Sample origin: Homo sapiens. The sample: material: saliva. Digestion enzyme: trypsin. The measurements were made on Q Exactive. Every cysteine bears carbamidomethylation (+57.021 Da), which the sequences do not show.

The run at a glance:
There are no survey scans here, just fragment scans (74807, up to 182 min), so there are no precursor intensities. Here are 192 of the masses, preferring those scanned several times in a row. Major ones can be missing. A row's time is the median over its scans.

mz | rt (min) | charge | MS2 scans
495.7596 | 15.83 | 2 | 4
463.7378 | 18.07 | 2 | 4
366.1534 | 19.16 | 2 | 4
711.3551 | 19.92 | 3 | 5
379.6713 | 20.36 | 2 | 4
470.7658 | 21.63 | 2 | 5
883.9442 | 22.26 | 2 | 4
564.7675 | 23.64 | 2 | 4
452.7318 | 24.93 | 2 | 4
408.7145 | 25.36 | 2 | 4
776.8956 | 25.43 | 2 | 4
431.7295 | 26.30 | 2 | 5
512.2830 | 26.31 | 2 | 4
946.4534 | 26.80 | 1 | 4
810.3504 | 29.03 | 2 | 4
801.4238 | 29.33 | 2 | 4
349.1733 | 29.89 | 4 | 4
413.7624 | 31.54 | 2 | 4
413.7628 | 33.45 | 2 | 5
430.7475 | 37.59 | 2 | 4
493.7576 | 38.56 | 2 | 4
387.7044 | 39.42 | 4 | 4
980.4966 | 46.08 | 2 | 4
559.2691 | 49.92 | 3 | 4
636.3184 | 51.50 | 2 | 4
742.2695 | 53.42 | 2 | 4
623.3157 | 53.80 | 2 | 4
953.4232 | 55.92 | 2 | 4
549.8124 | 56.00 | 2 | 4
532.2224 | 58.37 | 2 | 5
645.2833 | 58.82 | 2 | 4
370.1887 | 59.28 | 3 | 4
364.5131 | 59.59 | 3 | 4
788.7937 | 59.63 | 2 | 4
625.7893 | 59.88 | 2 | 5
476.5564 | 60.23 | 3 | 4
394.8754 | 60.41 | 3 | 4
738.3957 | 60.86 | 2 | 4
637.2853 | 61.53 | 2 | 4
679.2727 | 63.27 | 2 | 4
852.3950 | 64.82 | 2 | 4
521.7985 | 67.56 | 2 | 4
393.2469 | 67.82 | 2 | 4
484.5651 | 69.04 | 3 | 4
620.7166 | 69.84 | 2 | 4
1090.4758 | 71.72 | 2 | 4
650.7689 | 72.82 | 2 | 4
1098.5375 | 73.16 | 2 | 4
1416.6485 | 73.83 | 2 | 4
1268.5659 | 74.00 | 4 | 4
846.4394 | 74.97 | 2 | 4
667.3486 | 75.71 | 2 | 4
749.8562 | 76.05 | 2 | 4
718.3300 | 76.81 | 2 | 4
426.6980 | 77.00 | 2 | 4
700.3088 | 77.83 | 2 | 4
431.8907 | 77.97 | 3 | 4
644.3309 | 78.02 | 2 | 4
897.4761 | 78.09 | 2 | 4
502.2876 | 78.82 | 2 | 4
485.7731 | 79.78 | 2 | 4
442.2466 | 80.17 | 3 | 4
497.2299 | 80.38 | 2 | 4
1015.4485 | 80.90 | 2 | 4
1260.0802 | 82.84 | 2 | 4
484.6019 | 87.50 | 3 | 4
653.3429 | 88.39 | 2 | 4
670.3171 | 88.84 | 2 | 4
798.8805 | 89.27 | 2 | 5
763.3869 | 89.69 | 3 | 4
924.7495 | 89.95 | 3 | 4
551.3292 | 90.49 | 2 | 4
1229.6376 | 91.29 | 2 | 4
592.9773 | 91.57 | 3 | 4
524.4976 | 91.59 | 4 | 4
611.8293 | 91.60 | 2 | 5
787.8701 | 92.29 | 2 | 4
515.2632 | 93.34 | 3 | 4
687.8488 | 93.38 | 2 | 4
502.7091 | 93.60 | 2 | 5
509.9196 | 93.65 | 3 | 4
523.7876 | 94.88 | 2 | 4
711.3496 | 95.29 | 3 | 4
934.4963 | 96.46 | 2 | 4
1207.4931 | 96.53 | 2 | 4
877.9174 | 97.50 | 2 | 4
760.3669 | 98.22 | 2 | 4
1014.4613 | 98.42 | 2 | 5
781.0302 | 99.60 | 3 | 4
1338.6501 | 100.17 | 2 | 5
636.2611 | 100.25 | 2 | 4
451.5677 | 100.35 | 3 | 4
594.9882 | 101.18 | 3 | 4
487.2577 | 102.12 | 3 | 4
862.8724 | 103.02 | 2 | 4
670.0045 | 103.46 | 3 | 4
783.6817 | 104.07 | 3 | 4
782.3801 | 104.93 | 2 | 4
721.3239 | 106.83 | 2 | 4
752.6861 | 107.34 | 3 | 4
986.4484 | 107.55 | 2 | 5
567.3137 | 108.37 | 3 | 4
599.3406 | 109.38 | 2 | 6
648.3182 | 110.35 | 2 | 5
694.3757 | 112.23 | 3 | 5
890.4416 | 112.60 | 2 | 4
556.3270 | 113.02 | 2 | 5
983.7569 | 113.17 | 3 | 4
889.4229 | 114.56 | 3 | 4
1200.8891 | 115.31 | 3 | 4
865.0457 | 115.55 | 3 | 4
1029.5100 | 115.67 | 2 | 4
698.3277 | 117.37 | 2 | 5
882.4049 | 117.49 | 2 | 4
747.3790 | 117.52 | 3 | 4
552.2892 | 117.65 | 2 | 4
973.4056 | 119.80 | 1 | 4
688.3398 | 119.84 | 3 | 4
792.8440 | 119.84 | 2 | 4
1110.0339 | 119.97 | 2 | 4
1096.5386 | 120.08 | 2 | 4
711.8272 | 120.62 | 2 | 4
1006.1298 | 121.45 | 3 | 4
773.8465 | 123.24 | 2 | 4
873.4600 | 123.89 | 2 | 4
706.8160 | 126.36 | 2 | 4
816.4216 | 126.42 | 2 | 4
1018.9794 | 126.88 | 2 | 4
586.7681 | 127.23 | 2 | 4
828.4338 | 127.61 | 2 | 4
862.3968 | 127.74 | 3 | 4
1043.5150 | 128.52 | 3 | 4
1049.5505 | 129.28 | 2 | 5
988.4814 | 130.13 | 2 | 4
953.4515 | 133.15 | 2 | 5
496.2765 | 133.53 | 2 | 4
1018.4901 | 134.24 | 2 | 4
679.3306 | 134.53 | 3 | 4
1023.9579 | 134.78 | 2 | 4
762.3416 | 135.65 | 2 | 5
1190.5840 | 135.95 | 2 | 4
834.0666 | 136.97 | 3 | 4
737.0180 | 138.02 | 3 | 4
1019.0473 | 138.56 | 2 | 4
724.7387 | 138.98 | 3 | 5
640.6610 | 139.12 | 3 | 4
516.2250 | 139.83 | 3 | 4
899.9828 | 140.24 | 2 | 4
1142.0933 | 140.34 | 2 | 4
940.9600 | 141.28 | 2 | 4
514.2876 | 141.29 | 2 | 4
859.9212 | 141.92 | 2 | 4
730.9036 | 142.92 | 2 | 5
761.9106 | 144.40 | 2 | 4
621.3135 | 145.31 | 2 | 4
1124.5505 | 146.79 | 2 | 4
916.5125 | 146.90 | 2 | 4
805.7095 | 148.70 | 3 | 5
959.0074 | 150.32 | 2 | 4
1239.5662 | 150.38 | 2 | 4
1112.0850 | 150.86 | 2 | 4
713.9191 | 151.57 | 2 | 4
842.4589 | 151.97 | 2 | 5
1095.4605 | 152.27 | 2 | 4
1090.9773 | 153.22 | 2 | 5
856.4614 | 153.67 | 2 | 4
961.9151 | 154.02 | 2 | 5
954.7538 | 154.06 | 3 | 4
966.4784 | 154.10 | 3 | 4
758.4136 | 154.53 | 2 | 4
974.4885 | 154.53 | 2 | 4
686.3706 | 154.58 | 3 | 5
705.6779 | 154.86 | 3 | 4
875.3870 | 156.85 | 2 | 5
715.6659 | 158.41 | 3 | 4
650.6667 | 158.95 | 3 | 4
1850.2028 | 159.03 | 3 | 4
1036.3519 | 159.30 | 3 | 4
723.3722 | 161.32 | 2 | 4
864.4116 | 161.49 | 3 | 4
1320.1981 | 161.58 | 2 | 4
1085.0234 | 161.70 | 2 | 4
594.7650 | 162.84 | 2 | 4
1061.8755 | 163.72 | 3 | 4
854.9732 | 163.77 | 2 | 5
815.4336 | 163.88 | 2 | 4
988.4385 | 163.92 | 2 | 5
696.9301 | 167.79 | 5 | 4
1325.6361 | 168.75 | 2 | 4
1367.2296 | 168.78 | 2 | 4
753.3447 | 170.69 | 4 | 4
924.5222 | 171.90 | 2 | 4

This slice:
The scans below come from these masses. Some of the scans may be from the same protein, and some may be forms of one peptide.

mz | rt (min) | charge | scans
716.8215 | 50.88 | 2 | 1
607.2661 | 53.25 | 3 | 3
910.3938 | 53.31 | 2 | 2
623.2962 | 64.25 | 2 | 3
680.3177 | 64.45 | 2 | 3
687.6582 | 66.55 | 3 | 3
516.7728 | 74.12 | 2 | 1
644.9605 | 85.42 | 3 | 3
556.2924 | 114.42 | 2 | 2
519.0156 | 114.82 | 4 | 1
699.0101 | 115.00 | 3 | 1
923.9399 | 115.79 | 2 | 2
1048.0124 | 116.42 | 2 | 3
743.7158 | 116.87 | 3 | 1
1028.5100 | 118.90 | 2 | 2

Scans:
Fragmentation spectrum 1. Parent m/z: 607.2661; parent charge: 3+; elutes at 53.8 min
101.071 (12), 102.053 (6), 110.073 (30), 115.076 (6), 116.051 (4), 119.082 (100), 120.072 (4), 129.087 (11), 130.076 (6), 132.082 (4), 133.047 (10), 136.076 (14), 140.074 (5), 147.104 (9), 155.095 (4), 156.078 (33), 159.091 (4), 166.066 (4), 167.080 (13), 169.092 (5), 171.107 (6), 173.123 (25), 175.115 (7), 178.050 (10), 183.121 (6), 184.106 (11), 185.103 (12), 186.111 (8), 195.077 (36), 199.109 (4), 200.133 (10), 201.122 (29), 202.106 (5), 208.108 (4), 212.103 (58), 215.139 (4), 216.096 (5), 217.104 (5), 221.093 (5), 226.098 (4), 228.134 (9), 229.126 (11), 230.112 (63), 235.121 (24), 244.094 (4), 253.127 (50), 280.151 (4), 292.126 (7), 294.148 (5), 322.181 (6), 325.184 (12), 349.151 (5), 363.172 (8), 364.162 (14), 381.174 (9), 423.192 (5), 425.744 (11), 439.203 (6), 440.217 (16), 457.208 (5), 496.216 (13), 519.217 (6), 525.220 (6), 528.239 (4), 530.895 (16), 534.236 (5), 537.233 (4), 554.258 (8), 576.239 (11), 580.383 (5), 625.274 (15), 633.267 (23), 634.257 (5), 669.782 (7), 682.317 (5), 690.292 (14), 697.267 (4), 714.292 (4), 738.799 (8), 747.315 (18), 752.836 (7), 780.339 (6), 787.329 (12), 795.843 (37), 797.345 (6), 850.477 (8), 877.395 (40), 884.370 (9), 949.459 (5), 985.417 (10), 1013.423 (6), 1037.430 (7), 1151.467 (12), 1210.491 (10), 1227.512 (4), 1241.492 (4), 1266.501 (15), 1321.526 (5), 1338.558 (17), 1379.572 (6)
Peak annotations:
156.078 → y1 +H
253.127 → y2 +P
496.216 → y4 +DQ
633.267 → y5 +H
780.339 → y6 +F
877.395 → y7 +P
439.203 → y7(2+)
1037.430 → y8 +C
519.217 → y8(2+)
1151.467 → y9 +N
576.239 → y9(2+)
1266.501 → y10 +D
1379.572 → y11 +L
690.292 → y11(2+)
747.315 → y12(2+) +N
795.843 → y13(2+) +P
530.895 → y13(3+)
230.112 → b2 +TQ
235.121 → y2-H2O
364.162 → y3-NH3
738.799 → y12-NH3(2+)
787.329 → y13-NH3(2+)
212.103 → b2-H2O
423.192 → b4-H2O
440.217 → internal PNLD
554.258 → internal PNLDN
625.274 → internal PFHDQ
714.292 → internal PNLDNC
101.071 → immonium Q
110.073 → immonium H
Likeliest peptide: TQPNLDNCPFHDQPH [very strong, 99%]
Protein: Cystatin-C (CST3, P01034)

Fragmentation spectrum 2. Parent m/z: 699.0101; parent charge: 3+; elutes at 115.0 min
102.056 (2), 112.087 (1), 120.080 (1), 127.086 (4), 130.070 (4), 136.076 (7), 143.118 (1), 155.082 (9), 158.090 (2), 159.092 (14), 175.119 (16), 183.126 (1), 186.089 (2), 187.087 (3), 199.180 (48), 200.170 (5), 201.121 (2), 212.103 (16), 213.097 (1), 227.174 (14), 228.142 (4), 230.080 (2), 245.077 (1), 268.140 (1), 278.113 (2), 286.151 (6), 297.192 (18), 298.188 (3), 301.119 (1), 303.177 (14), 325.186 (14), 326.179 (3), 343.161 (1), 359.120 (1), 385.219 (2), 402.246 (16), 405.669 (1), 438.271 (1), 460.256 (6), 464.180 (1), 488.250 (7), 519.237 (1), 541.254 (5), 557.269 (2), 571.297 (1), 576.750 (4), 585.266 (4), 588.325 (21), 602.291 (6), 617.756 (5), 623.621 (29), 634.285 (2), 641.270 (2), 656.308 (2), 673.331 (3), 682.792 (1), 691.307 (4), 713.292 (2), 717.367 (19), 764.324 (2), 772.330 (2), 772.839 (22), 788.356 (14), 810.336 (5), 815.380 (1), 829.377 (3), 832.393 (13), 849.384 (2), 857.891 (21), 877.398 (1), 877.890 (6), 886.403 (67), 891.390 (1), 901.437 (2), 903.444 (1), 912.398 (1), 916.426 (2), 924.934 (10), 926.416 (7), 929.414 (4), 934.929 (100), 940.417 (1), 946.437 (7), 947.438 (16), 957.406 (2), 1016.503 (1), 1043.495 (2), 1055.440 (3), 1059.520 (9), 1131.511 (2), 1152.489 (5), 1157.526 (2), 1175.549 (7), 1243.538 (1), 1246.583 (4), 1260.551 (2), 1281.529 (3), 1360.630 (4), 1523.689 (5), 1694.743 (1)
Peak annotations:
175.119 → y1 +R
303.177 → y2 +Q
402.246 → y3 +V
588.325 → y4 +W
717.367 → y5 +E
832.393 → y6 +D
946.437 → y7 +N
1059.520 → y8 +L
634.285 → y10(2+) +AD[+21.9819]
691.307 → y11(2+) +N
772.839 → y12(2+) +Y
829.377 → y13(2+) +I
857.891 → y14(2+) +G
886.403 → y15(2+) +G
934.929 → y16(2+) +P
623.621 → y16(3+)
227.174 → b2 +II
438.271 → b5 +PGG
158.090 → y1-NH3
286.151 → y2-NH3
385.219 → y3-NH3
571.297 → y4-NH3
929.414 → y7-NH3
682.792 → y11-NH3(2+)
764.324 → y12-NH3(2+)
849.384 → y14-NH3(2+)
877.398 → y15-H2O(2+)
877.890 → y15-NH3(2+)
926.416 → y16-NH3(2+)
199.180 → a2
127.086 → internal PG-CO
155.082 → internal PG
186.089 → internal NA
212.103 → internal PGG
245.077 → internal DE
278.113 → internal YN
325.186 → internal IPGG
343.161 → internal LND
359.120 → internal NDE
488.250 → internal PGGIY
602.291 → internal PGGIYN
102.056 → immonium E
112.087 → immonium R-NH3
136.076 → immonium Y
159.092 → immonium W
Likeliest peptide: IIPGGIYNADLNDEWVQR + a sodium ion in place of a proton (+21.982 Da) (site open) [strong, 90%]
Protein: Cystatin-SN (CST1, P01037)

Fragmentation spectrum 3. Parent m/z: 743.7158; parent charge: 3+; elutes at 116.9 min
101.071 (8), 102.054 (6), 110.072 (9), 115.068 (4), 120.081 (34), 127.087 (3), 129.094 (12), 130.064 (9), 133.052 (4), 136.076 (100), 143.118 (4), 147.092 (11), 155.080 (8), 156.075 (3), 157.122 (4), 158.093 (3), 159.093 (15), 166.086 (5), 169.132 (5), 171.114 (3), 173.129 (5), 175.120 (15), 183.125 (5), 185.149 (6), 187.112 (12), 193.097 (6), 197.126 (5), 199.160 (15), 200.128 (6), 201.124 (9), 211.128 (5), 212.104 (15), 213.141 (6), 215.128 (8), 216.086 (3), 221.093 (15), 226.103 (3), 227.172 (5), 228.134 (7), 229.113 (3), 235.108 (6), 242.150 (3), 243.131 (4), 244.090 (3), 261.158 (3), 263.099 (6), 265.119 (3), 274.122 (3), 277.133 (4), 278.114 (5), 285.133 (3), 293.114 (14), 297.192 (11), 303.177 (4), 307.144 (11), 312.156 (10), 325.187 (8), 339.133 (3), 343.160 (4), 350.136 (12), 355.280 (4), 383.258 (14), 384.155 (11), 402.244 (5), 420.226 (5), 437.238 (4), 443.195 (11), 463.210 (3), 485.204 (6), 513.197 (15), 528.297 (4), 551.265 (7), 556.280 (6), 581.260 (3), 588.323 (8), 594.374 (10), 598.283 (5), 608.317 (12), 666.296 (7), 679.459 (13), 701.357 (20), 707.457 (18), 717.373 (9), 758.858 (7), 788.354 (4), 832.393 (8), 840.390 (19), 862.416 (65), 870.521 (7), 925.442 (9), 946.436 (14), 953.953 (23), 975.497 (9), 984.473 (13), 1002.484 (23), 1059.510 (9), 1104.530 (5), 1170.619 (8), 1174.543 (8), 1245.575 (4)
Relative to scan 2, the neutral mass is about 134.12 Da heavier. The peaks in common include that scan's y1, y2, y3, y4, y5, y6, y7 and y8.
Peak annotations:
175.120 → y1 +R
303.177 → y2 +Q
402.244 → y3 +V
588.323 → y4 +W
717.373 → y5 +E
832.393 → y6 +D
946.436 → y7 +N
1059.510 → y8 +L
1174.543 → y9 +D
1245.575 → y10 +A
594.374 → b6
707.457 → b7 +I
870.521 → b8 +Y
528.297 → b10(2+) +NA
1170.619 → b11 +D
158.093 → y1-NH3
127.087 → b2-NH3(2+)
355.280 → a3
679.459 → a7
212.104 → internal PGG
228.134 → internal GGI
325.187 → internal IPGG
343.160 → internal DLN
101.071 → immonium Q
102.054 → immonium E
136.076 → immonium Y
159.093 → immonium W
Likeliest peptide: RIIPGGIYNADLNDEWVQR [very strong, 99%]
Protein: Cystatin-SN (CST1, P01037)

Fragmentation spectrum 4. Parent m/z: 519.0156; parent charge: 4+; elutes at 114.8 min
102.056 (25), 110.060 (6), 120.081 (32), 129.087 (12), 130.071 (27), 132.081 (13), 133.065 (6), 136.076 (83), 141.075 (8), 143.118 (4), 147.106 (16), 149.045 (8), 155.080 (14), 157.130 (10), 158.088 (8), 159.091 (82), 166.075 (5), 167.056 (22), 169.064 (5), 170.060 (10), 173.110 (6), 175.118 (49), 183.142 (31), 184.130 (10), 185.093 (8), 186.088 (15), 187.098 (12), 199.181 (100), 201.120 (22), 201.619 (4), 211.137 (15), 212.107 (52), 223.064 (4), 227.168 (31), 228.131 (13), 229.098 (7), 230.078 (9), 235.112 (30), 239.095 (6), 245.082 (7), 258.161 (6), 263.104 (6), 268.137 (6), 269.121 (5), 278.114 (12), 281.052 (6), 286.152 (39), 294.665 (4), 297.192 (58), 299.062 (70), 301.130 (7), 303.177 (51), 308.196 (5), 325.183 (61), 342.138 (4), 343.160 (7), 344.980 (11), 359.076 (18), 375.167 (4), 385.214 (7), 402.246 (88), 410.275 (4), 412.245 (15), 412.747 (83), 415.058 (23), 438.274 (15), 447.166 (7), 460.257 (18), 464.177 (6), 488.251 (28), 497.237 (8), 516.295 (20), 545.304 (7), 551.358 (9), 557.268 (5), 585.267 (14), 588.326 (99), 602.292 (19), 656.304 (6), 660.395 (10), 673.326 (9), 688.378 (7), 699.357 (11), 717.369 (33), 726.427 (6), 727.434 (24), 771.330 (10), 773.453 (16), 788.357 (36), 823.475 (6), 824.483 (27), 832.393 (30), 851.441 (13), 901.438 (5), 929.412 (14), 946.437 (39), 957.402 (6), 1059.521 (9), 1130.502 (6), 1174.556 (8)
Against scan 2, this peptide measures about 21.98 Da lighter. The peaks in common include that scan's y1, y2, y3, y4, y5, y6, y7 and y8.
Peak annotations:
175.118 → y1 +R
303.177 → y2 +Q
402.246 → y3 +V
588.326 → y4 +W
294.665 → y4(2+)
717.369 → y5 +E
832.393 → y6 +D
946.437 → y7 +N
1059.521 → y8 +L
1174.556 → y9 +D
438.274 → b5
551.358 → b6 +I
286.152 → y2-NH3
385.214 → y3-NH3
699.357 → y5-H2O
929.412 → y7-NH3
199.181 → a2
410.275 → a5
343.160 → internal DLN
464.177 → internal YNAD
488.251 → internal PGGIY
602.292 → internal PGGIYN
102.056 → immonium E
136.076 → immonium Y
159.091 → immonium W
Likeliest peptide: IIPGGIYNADLNDEWVQR [very strong, 99%]
Protein: Cystatin-SN (CST1, P01037)

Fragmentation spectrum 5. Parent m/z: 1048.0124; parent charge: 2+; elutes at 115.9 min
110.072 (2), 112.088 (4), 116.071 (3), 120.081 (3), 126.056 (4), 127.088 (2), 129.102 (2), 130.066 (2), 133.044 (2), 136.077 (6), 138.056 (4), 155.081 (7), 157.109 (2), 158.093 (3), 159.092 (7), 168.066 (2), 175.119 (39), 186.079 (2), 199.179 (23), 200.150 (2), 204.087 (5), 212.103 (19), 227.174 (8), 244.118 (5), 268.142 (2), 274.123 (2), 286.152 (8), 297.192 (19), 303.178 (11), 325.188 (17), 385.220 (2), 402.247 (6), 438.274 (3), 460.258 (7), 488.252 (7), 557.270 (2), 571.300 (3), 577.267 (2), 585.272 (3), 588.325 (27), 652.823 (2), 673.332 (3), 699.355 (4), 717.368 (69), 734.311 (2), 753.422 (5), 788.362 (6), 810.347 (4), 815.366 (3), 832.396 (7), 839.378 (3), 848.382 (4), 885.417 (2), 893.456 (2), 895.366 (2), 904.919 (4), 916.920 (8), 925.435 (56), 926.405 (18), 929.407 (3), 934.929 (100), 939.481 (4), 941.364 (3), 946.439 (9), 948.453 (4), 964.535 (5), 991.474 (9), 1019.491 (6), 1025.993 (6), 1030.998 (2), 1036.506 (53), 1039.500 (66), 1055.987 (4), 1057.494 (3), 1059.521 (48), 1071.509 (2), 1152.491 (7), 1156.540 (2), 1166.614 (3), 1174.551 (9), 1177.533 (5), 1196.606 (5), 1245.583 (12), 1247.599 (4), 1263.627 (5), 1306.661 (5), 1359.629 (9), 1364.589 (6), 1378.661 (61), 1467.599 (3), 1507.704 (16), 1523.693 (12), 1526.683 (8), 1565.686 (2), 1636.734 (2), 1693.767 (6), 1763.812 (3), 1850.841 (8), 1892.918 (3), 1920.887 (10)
Peak annotations: -
Likeliest peptide: unassigned

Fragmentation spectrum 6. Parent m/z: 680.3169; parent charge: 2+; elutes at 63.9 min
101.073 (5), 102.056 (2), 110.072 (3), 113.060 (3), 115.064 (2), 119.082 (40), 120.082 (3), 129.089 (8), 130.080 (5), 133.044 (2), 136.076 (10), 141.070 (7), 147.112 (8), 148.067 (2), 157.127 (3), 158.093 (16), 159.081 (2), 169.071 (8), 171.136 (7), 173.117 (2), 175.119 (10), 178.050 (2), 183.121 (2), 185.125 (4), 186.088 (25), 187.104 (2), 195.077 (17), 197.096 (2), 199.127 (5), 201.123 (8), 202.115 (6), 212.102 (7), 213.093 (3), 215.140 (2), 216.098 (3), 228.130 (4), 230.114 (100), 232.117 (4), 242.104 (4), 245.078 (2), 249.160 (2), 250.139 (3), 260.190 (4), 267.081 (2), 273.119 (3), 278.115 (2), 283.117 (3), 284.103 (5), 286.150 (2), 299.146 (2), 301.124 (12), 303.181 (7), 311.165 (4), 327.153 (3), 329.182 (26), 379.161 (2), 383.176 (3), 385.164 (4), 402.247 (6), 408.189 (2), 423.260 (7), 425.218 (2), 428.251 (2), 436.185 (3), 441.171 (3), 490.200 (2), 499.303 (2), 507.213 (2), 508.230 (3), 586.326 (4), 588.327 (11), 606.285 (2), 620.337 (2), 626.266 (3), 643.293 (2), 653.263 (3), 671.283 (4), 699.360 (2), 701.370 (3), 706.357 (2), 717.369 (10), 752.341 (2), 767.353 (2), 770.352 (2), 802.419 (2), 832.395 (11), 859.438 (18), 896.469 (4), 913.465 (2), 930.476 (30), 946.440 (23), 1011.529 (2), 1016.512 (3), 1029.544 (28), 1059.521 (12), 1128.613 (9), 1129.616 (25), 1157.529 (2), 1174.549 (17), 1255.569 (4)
Compared with scan 4, the neutral mass is about 713.41 Da lighter. Recurring here: scan 4's y2, y3, y4, y5, y6, y7, y8 and y9.
Peak annotations:
175.119 → y1 +R
303.181 → y2 +Q
402.247 → y3 +V
588.327 → y4 +W
717.369 → y5 +E
832.395 → y6 +D
946.440 → y7 +N
1059.521 → y8 +L
1174.549 → y9 +D
186.088 → b2 +NA
286.150 → y2-NH3
699.360 → y5-H2O
408.189 → y6-NH3(2+)
1157.529 → y9-NH3
158.093 → a2
273.119 → a3
102.056 → immonium E
Likeliest peptide: NADLNDEWVQR [very strong, 99%]
Protein: Cystatin-SN (CST1, P01037)

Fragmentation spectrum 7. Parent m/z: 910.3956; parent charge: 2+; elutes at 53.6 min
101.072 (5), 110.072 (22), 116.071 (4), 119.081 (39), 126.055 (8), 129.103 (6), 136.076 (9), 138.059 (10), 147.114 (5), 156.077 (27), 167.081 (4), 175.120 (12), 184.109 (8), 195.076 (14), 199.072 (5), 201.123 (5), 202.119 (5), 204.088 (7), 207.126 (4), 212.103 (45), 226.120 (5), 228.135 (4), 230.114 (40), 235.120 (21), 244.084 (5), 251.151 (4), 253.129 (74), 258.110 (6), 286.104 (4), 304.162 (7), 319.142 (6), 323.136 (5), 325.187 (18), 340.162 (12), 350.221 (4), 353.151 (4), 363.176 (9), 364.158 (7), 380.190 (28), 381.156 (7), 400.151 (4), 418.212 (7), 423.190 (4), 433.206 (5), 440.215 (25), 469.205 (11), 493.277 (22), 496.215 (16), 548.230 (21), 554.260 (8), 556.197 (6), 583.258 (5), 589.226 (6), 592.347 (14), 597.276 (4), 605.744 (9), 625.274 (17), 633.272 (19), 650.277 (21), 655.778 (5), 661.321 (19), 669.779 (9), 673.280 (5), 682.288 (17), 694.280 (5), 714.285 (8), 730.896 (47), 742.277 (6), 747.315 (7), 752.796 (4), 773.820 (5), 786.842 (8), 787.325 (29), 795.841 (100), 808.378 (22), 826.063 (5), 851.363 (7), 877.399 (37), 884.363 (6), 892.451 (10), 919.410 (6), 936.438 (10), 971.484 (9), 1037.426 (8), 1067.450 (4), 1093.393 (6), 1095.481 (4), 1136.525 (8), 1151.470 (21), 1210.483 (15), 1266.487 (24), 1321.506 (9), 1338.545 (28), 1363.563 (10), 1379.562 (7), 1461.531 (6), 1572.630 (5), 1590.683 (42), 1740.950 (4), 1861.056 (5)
The same neutral mass as scan 1, at another charge and at about the same time. Shared peaks include that scan's y4, y5, y7, y8, y9, y10, y12(2+) and y13(2+).
Peak annotations:
156.077 → y1 +H
253.129 → y2 +P
496.215 → y4 +DQ
633.272 → y5 +H
877.399 → y7 +PF
1037.426 → y8 +C
1151.470 → y9 +N
1266.487 → y10 +D
747.315 → y12(2+) +NL
1590.683 → y13 +P
795.841 → y13(2+)
230.114 → b2 +TQ
235.120 → y2-H2O
363.176 → y3-H2O
364.158 → y3-NH3
786.842 → y13-H2O(2+)
787.325 → y13-NH3(2+)
851.363 → y14-NH3(2+)
212.103 → b2-H2O
202.119 → a2
226.120 → internal QP
228.135 → internal NL
325.187 → internal PNL
340.162 → internal QPN
440.215 → internal PNLD
554.260 → internal PNLDN
625.274 → internal PFHDQ
714.285 → internal PNLDNC
101.072 → immonium Q
110.072 → immonium H
Likeliest peptide: TQPNLDNCPFHDQPH [very strong, 99%]
Protein: Cystatin-C (CST3, P01034)

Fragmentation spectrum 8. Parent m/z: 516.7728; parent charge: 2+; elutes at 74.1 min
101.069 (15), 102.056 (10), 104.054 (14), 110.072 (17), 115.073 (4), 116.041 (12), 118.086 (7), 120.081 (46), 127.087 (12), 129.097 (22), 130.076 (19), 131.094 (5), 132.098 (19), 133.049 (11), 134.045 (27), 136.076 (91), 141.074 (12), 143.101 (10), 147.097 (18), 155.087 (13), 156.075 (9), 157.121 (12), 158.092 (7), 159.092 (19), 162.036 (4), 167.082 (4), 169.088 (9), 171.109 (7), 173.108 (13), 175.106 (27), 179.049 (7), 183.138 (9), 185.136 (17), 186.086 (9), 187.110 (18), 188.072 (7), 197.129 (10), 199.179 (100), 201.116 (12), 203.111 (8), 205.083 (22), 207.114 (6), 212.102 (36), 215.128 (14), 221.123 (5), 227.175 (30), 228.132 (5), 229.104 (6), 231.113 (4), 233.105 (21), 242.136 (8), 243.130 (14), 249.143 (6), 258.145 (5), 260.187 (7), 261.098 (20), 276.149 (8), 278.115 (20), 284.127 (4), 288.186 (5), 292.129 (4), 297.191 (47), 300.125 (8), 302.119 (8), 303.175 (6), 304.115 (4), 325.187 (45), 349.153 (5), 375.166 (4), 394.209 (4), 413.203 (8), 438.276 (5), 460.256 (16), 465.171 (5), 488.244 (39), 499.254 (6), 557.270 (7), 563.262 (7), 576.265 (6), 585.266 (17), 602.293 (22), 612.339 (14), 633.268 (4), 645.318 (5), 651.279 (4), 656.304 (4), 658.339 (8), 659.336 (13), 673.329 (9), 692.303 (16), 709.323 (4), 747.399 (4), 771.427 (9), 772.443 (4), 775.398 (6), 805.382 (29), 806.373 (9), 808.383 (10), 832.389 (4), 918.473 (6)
Peak annotations:
134.045 → y1 +D
205.083 → y2 +A
709.323 → y7
806.373 → y8 +P
227.175 → b2 +II
438.276 → b5 +PGG
465.171 → y4-NH3
692.303 → y7-NH3
199.179 → a2
212.102 → internal PGG
325.187 → internal IPGG
349.153 → internal YNA
602.293 → internal PGGIYN
136.076 → immonium Y
Likeliest peptide: IIPGGIYNAD [weak, 50%]
Protein: Cystatin-SN (CST1, P01037), if the peptide is right

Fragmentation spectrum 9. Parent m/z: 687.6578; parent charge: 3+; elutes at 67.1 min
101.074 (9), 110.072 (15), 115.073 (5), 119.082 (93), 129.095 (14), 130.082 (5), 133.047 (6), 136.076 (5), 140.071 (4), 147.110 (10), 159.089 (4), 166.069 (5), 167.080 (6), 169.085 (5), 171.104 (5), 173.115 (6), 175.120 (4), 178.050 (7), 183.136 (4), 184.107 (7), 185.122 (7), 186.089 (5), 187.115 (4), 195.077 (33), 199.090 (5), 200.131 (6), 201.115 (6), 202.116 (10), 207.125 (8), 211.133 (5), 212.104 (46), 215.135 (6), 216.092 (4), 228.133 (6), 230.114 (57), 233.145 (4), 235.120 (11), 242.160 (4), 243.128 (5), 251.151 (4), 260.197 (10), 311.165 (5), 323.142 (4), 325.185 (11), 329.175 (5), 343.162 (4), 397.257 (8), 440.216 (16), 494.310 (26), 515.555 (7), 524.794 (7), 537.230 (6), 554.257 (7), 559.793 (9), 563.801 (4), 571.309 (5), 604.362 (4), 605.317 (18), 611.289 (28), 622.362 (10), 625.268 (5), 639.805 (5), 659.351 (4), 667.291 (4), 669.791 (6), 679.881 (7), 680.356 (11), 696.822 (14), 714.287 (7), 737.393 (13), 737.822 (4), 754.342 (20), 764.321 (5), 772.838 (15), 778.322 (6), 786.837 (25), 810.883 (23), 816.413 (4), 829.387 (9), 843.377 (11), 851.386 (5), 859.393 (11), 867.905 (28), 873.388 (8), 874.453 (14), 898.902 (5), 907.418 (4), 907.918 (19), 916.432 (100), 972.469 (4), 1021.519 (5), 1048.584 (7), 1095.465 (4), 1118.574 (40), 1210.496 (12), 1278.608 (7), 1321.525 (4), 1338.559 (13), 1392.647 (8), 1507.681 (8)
Against scan 7, this peptide measures about 241.17 Da heavier. The peaks in common include that scan's b2. Moved by the same mass: scan 7's y1 to 397.257 (y3 here), y2 to 494.310 (y4 here), y4 to 737.393 (y6 here), y5 to 874.453 (y7 here), y7 to 1118.574 (y9 here).
Peak annotations:
260.197 → y2 +LK
397.257 → y3 +H
494.310 → y4 +P
622.362 → y5 +Q
737.393 → y6 +D
874.453 → y7 +H
1021.519 → y8 +F
1118.574 → y9 +P
559.793 → y9(2+)
1278.608 → y10 +C
639.805 → y10(2+)
1392.647 → y11 +N
696.822 → y11(2+)
1507.681 → y12 +D
754.342 → y12(2+)
810.883 → y13(2+) +L
867.905 → y14(2+) +N
916.432 → y15(2+) +P
611.289 → y15(3+)
230.114 → b2 +TQ
859.393 → y14-NH3(2+)
907.418 → y15-H2O(2+)
907.918 → y15-NH3(2+)
212.104 → b2-H2O
202.116 → a2
207.125 → internal PH-CO
228.133 → internal NL
235.120 → internal PH
251.151 → internal HL
325.185 → internal PNL
343.162 → internal NLD
440.216 → internal PNLD
554.257 → internal PNLDN
714.287 → internal PNLDNC
110.072 → immonium H
Likeliest peptide: TQPNLDNCPFHDQPHLK [very strong, 99%]
Protein: Cystatin-C (CST3, P01034)

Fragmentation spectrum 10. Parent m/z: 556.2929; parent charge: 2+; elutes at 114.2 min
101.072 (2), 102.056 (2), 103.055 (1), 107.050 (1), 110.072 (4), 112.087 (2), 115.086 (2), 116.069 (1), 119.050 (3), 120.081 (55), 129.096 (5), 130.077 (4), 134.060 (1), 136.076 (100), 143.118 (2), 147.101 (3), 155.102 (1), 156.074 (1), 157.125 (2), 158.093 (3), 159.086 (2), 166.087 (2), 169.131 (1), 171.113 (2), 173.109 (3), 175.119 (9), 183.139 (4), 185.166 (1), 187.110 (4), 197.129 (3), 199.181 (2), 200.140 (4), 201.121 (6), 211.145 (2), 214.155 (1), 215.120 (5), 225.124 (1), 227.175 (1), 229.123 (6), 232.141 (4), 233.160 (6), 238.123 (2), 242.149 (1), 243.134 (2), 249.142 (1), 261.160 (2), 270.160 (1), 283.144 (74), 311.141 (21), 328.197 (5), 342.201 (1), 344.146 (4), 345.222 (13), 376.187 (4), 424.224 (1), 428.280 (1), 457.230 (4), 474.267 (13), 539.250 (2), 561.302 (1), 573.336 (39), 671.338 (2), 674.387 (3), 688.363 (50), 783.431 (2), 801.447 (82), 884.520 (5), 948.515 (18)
Peak annotations:
175.119 → y1 +R
232.141 → y2 +G
345.222 → y3 +L
474.267 → y4 +E
573.336 → y5 +V
688.363 → y6 +D
801.447 → y7 +L
948.515 → y8 +F
311.141 → b2 +YF
424.224 → b3 +L
539.250 → b4 +D
158.093 → y1-NH3
328.197 → y3-NH3
229.123 → y4-NH3(2+)
671.338 → y6-NH3
783.431 → y7-H2O
283.144 → a2
143.118 → internal LG-CO
171.113 → internal LG
225.124 → internal EL-H2O
243.134 → internal EL
261.160 → internal FL
342.201 → internal VEL
344.146 → internal DVE
376.187 → internal FLD
457.230 → internal LDVE
102.056 → immonium E
112.087 → immonium R-NH3
120.081 → immonium F
136.076 → immonium Y
Likeliest peptide: YFLDVELGR [very strong, 99%]
Protein: Cystatin-C (CST3, P01034)

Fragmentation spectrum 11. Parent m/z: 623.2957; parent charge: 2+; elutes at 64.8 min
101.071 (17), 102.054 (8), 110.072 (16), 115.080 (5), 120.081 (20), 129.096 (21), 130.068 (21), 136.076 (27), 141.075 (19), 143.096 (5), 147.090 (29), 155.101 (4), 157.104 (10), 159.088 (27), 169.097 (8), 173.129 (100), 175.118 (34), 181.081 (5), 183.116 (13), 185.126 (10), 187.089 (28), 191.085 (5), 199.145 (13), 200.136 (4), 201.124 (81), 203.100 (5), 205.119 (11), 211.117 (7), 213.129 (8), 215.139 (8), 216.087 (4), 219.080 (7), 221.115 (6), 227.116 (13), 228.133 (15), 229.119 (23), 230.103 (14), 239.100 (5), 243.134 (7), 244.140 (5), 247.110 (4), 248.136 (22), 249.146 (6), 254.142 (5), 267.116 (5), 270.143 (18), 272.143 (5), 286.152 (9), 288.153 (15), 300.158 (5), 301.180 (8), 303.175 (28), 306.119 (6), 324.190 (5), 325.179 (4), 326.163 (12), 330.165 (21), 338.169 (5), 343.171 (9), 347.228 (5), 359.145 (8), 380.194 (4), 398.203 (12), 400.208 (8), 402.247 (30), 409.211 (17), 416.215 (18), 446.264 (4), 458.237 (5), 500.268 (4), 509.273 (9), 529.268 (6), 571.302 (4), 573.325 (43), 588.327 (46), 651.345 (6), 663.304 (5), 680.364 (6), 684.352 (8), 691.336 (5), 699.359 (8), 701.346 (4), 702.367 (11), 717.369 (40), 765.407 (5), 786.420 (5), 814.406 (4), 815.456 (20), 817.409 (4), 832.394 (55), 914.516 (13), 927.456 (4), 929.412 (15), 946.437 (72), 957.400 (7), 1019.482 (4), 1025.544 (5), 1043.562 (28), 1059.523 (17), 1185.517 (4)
Against scan 6, the neutral mass is about 114.04 Da lighter. The peaks in common include that scan's y1, y2, y3, y4, y5, y6, y7 and y8.
Peak annotations:
175.118 → y1 +R
303.175 → y2 +Q
402.247 → y3 +V
588.327 → y4 +W
717.369 → y5 +E
832.394 → y6 +D
946.437 → y7 +N
1059.523 → y8 +L
300.158 → b3 +ADL
286.152 → y2-NH3
571.302 → y4-NH3
699.359 → y5-H2O
929.412 → y7-NH3
101.071 → immonium Q
102.054 → immonium E
Likeliest peptide: ADLNDEWVQR [very strong, 99%]
Protein: Cystatin-SN (CST1, P01037) (or a close relative)

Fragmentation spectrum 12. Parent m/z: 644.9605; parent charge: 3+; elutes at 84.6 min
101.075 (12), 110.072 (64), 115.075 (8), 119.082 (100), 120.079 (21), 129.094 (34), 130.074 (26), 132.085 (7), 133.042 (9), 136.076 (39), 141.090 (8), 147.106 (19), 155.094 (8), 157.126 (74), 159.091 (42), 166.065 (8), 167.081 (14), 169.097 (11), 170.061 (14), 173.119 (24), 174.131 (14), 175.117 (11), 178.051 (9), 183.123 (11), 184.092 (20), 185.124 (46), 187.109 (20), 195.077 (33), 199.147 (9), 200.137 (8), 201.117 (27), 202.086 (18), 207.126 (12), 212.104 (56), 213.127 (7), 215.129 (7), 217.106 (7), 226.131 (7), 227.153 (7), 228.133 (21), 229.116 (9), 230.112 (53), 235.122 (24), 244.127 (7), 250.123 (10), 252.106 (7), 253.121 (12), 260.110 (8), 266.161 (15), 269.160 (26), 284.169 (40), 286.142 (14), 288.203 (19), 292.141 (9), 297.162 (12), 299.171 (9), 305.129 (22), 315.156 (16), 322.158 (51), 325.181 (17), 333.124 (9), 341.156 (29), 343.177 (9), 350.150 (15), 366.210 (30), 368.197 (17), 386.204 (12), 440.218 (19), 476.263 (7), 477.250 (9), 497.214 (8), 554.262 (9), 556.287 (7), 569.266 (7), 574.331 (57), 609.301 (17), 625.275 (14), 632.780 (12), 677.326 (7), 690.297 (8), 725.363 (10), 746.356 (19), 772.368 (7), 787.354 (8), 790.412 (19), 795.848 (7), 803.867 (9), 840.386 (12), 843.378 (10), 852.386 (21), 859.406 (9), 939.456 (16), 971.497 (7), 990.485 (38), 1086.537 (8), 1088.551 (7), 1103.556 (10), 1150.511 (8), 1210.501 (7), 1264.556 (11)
Compared with scan 7, this peptide measures about 113.08 Da heavier. Shared peaks include that scan's b2. Moved by the same mass: that scan's y1 to 269.160 (y2 here), y2 to 366.210 (y3 here), y4 to 609.301 (y5 here), y5 to 746.356 (y6 here), y7 to 990.485 (y8 here).
Peak annotations:
269.160 → y2 +HL
366.210 → y3 +P
609.301 → y5 +DQ
746.356 → y6 +H
990.485 → y8 +PF
1150.511 → y9 +C
1264.556 → y10 +N
632.780 → y10(2+)
690.297 → y11(2+) +D
803.867 → y13(2+) +NL
852.386 → y14(2+) +P
230.112 → b2 +TQ
476.263 → y4-H2O
477.250 → y4-NH3
843.378 → y14-H2O(2+)
212.104 → b2-H2O
299.171 → a3
440.218 → internal PNLD
497.214 → internal PFHD
554.262 → internal PNLDN
625.275 → internal PFHDQ
110.072 → immonium H
120.079 → immonium F
133.042 → immonium C(cam)
Likeliest peptide: TQPNLDNCPFHDQPHL [very strong, 99%]
Protein: Cystatin-C (CST3, P01034)

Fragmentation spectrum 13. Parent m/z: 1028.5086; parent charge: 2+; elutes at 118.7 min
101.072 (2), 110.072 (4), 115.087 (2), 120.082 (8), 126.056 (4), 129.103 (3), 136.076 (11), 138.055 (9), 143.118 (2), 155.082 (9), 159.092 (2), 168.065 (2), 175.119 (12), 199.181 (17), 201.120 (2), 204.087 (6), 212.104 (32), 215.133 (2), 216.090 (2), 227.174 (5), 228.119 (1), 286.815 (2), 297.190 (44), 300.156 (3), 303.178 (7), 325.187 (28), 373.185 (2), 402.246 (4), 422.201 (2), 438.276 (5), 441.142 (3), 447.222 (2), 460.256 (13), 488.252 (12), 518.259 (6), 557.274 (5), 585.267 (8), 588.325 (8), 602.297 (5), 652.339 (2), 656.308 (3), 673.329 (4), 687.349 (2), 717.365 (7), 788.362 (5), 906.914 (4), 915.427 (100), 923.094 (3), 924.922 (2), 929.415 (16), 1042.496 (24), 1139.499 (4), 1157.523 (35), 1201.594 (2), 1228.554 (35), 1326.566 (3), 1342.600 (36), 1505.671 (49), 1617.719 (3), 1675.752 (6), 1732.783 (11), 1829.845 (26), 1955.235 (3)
Compared with scan 4, the neutral mass is about 17.03 Da lighter. Recurring here: that scan's b5, y1, y2, y3, y4 and y5. Moved by the same mass: scan 4's y7 to 929.415, y8 to 1042.496, y9 to 1157.523.
Peak annotations:
175.119 → y1 +R
303.178 → y2 +Q
402.246 → y3 +V
588.325 → y4 +W
717.365 → y5 +E
929.415 → y7 +N[-17.0265]D
1042.496 → y8 +L
1157.523 → y9 +D
1228.554 → y10 +A
1342.600 → y11 +N
1505.671 → y12 +Y
1675.752 → y14 +GI
1732.783 → y15 +G
1829.845 → y16 +P
915.427 → y16(2+)
227.174 → b2 +II
438.276 → b5 +PGG
1139.499 → y9-H2O
906.914 → y16-NH3(2+)
199.181 → a2
155.082 → internal PG
212.104 → internal PGG
300.156 → internal ADL
325.187 → internal IPGG
488.252 → internal PGGIY
602.297 → internal PGGIYN
101.072 → immonium Q
136.076 → immonium Y
159.092 → immonium W
Likeliest peptide: IIPGGIYNADLN[-17.0265]DEWVQR [moderate, 75%]
Protein: Cystatin-SN (CST1, P01037), if the peptide is right

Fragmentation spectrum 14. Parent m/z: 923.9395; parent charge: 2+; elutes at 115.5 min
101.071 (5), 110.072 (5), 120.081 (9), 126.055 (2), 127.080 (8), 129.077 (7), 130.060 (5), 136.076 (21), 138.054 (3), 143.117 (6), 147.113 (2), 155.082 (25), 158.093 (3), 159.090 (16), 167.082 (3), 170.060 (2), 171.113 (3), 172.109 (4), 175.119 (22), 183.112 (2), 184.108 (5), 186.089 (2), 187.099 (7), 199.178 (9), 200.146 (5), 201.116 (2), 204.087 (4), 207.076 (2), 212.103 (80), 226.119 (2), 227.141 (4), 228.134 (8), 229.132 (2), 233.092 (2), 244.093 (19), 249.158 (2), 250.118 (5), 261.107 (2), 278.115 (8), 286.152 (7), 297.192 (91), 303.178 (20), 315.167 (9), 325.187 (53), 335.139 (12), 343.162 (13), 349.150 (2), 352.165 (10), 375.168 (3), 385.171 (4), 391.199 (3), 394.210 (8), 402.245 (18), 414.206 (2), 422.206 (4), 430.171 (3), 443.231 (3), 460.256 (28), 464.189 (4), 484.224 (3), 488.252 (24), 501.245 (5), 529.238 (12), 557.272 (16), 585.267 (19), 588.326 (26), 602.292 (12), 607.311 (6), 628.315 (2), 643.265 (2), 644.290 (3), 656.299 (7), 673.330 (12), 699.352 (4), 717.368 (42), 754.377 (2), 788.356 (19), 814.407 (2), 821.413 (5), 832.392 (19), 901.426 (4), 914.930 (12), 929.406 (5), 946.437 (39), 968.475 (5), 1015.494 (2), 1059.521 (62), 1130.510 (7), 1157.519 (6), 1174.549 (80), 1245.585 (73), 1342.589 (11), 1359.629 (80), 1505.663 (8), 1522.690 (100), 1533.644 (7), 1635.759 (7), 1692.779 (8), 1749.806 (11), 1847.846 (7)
Relative to scan 4, the neutral mass is about 226.17 Da lighter. Recurring here: scan 4's y2, y3, y4, y5, y6, y7, y8 and y9. Shifted by that mass: scan 4's b5 to 212.103 (b3 here), b6 to 325.187 (b4 here).
Peak annotations:
175.119 → y1 +R
303.178 → y2 +Q
402.245 → y3 +V
588.326 → y4 +W
717.368 → y5 +E
832.392 → y6 +D
946.437 → y7 +N
1059.521 → y8 +L
1174.549 → y9 +D
1245.585 → y10 +A
1359.629 → y11 +N
1522.690 → y12 +Y
1749.806 → y15 +GGI
155.082 → b2 +PG
212.103 → b3 +G
325.187 → b4 +I
488.252 → b5 +Y
602.292 → b6 +N
673.330 → b7 +A
788.356 → b8 +D
1130.510 → b11 +LND
158.093 → y1-NH3
286.152 → y2-NH3
699.352 → y5-H2O
929.406 → y7-NH3
1157.519 → y9-NH3
1342.589 → y11-NH3
1505.663 → y12-NH3
585.267 → b6-NH3
656.299 → b7-NH3
184.108 → a3
297.192 → a4
460.256 → a5
914.930 → precursor-H2O(2+)
143.117 → internal GI-CO
171.113 → internal GI
186.089 → internal NA
228.134 → internal LN
250.118 → internal YN-CO
278.115 → internal YN
343.162 → internal DLN
349.150 → internal YNA
391.199 → internal IYN
101.071 → immonium Q
136.076 → immonium Y
159.090 → immonium W
Likeliest peptide: PGGIYNADLNDEWVQR [very strong, 99%]
Protein: Cystatin-SN (CST1, P01037)

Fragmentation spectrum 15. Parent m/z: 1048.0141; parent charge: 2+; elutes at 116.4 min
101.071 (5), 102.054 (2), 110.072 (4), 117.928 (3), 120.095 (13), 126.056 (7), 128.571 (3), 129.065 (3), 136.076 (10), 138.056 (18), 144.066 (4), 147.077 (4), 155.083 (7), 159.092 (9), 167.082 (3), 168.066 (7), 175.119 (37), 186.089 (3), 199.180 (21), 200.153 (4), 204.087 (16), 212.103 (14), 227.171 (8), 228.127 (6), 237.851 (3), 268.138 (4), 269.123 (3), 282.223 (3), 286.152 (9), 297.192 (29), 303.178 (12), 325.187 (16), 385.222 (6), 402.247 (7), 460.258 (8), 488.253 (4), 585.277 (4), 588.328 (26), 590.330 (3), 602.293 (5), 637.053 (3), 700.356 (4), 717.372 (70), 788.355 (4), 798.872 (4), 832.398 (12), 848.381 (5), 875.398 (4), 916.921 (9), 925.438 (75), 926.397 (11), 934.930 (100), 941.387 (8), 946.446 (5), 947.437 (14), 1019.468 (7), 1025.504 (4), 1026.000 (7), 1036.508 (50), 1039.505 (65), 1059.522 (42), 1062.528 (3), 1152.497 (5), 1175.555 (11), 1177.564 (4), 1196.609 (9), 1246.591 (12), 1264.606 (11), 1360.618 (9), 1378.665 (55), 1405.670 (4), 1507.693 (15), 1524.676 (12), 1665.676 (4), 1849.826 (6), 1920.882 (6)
Peak annotations: -
Likeliest peptide: no reliable match

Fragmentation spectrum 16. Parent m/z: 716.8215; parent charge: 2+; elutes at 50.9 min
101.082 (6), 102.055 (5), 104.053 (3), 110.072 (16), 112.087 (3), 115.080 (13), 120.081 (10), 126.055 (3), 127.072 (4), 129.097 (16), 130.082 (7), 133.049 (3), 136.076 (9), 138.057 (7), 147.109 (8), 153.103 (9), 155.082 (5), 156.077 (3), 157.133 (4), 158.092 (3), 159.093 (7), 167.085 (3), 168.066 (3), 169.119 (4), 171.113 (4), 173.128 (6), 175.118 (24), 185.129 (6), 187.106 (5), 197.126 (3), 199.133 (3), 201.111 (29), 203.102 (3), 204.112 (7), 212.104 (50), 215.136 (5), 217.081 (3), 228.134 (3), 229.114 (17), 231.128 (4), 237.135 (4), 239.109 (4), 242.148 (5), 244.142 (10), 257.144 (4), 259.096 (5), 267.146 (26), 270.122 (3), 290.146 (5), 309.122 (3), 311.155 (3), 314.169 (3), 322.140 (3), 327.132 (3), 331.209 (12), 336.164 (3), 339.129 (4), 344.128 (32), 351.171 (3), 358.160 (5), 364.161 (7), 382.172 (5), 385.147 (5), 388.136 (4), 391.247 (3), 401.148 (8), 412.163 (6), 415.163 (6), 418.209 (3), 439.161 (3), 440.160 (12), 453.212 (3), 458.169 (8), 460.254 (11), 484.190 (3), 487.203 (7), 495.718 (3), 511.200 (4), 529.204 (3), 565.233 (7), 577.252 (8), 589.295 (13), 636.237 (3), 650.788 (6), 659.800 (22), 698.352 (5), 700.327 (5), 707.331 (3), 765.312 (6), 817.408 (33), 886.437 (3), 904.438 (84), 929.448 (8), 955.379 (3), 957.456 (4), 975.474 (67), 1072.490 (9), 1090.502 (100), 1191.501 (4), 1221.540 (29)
Peak annotations:
175.118 → y1 +R
331.209 → y3 +GV
460.254 → y4 +E
589.295 → y5 +E
817.408 → y7 +VE
904.438 → y8 +S
975.474 → y9 +A
1090.502 → y10 +D
1221.540 → y11 +M
659.800 → y12(2+) +P
212.104 → b3 +GGP
458.169 → b5 +MD
529.204 → b6 +A
158.092 → y1-NH3
700.327 → y6-H2O
886.437 → y8-H2O
957.456 → y9-H2O
1072.490 → y10-H2O
650.788 → y12-H2O(2+)
440.160 → b5-H2O
511.200 → b6-H2O
955.379 → b10-H2O
155.082 → internal GP
187.106 → internal SV
344.128 → internal PMD
358.160 → internal VEE
388.136 → internal EEE
401.148 → internal GPMD
415.163 → internal PMDA
487.203 → internal VEEE
102.055 → immonium E
104.053 → immonium M
112.087 → immonium R-NH3
Likeliest peptide: GGPMDASVEEEGVR [very strong, 99%]
Protein: Cystatin-C (CST3, P01034)

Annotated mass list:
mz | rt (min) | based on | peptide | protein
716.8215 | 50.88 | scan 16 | GGPMDASVEEEGVR | CST3
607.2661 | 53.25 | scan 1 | TQPNLDNCPFHDQPH | CST3
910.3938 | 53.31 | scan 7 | TQPNLDNCPFHDQPH | CST3
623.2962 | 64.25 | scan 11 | ADLNDEWVQR | CST1 (or a close relative)
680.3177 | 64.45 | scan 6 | NADLNDEWVQR | CST1
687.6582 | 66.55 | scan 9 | TQPNLDNCPFHDQPHLK | CST3
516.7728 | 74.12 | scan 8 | IIPGGIYNAD (only a guess) | CST1, if the peptide is right
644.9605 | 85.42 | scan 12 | TQPNLDNCPFHDQPHL | CST3
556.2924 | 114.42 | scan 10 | YFLDVELGR | CST3
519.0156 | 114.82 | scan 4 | IIPGGIYNADLNDEWVQR | CST1
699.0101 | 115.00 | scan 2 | IIPGGIYNADLNDEWVQR with a sodium ion in place of a proton (+21.982 Da); the site is not settled | CST1
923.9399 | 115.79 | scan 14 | PGGIYNADLNDEWVQR | CST1
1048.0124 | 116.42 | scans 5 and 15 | unlabelled | -
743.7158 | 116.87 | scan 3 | RIIPGGIYNADLNDEWVQR | CST1
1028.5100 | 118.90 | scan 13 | IIPGGIYNADLN[-17.0265]DEWVQR (uncertain) | CST1, if the peptide is right

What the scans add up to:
- Scans 1, 7, 9, 10, 12 and 16: 5 peptides of Cystatin-C (CST3, P01034). These scans cover residues 37-50, 88-96 and 102-118 of its 146 residues.
- Scans 2, 3, 4, 6, 11 and 14: 5 peptides of Cystatin-SN (CST1, P01037). These scans cover residues 28-46 of its 141 residues. 1 of the peptides could also come from a close relative. Scans 8 and 13 may belong here too.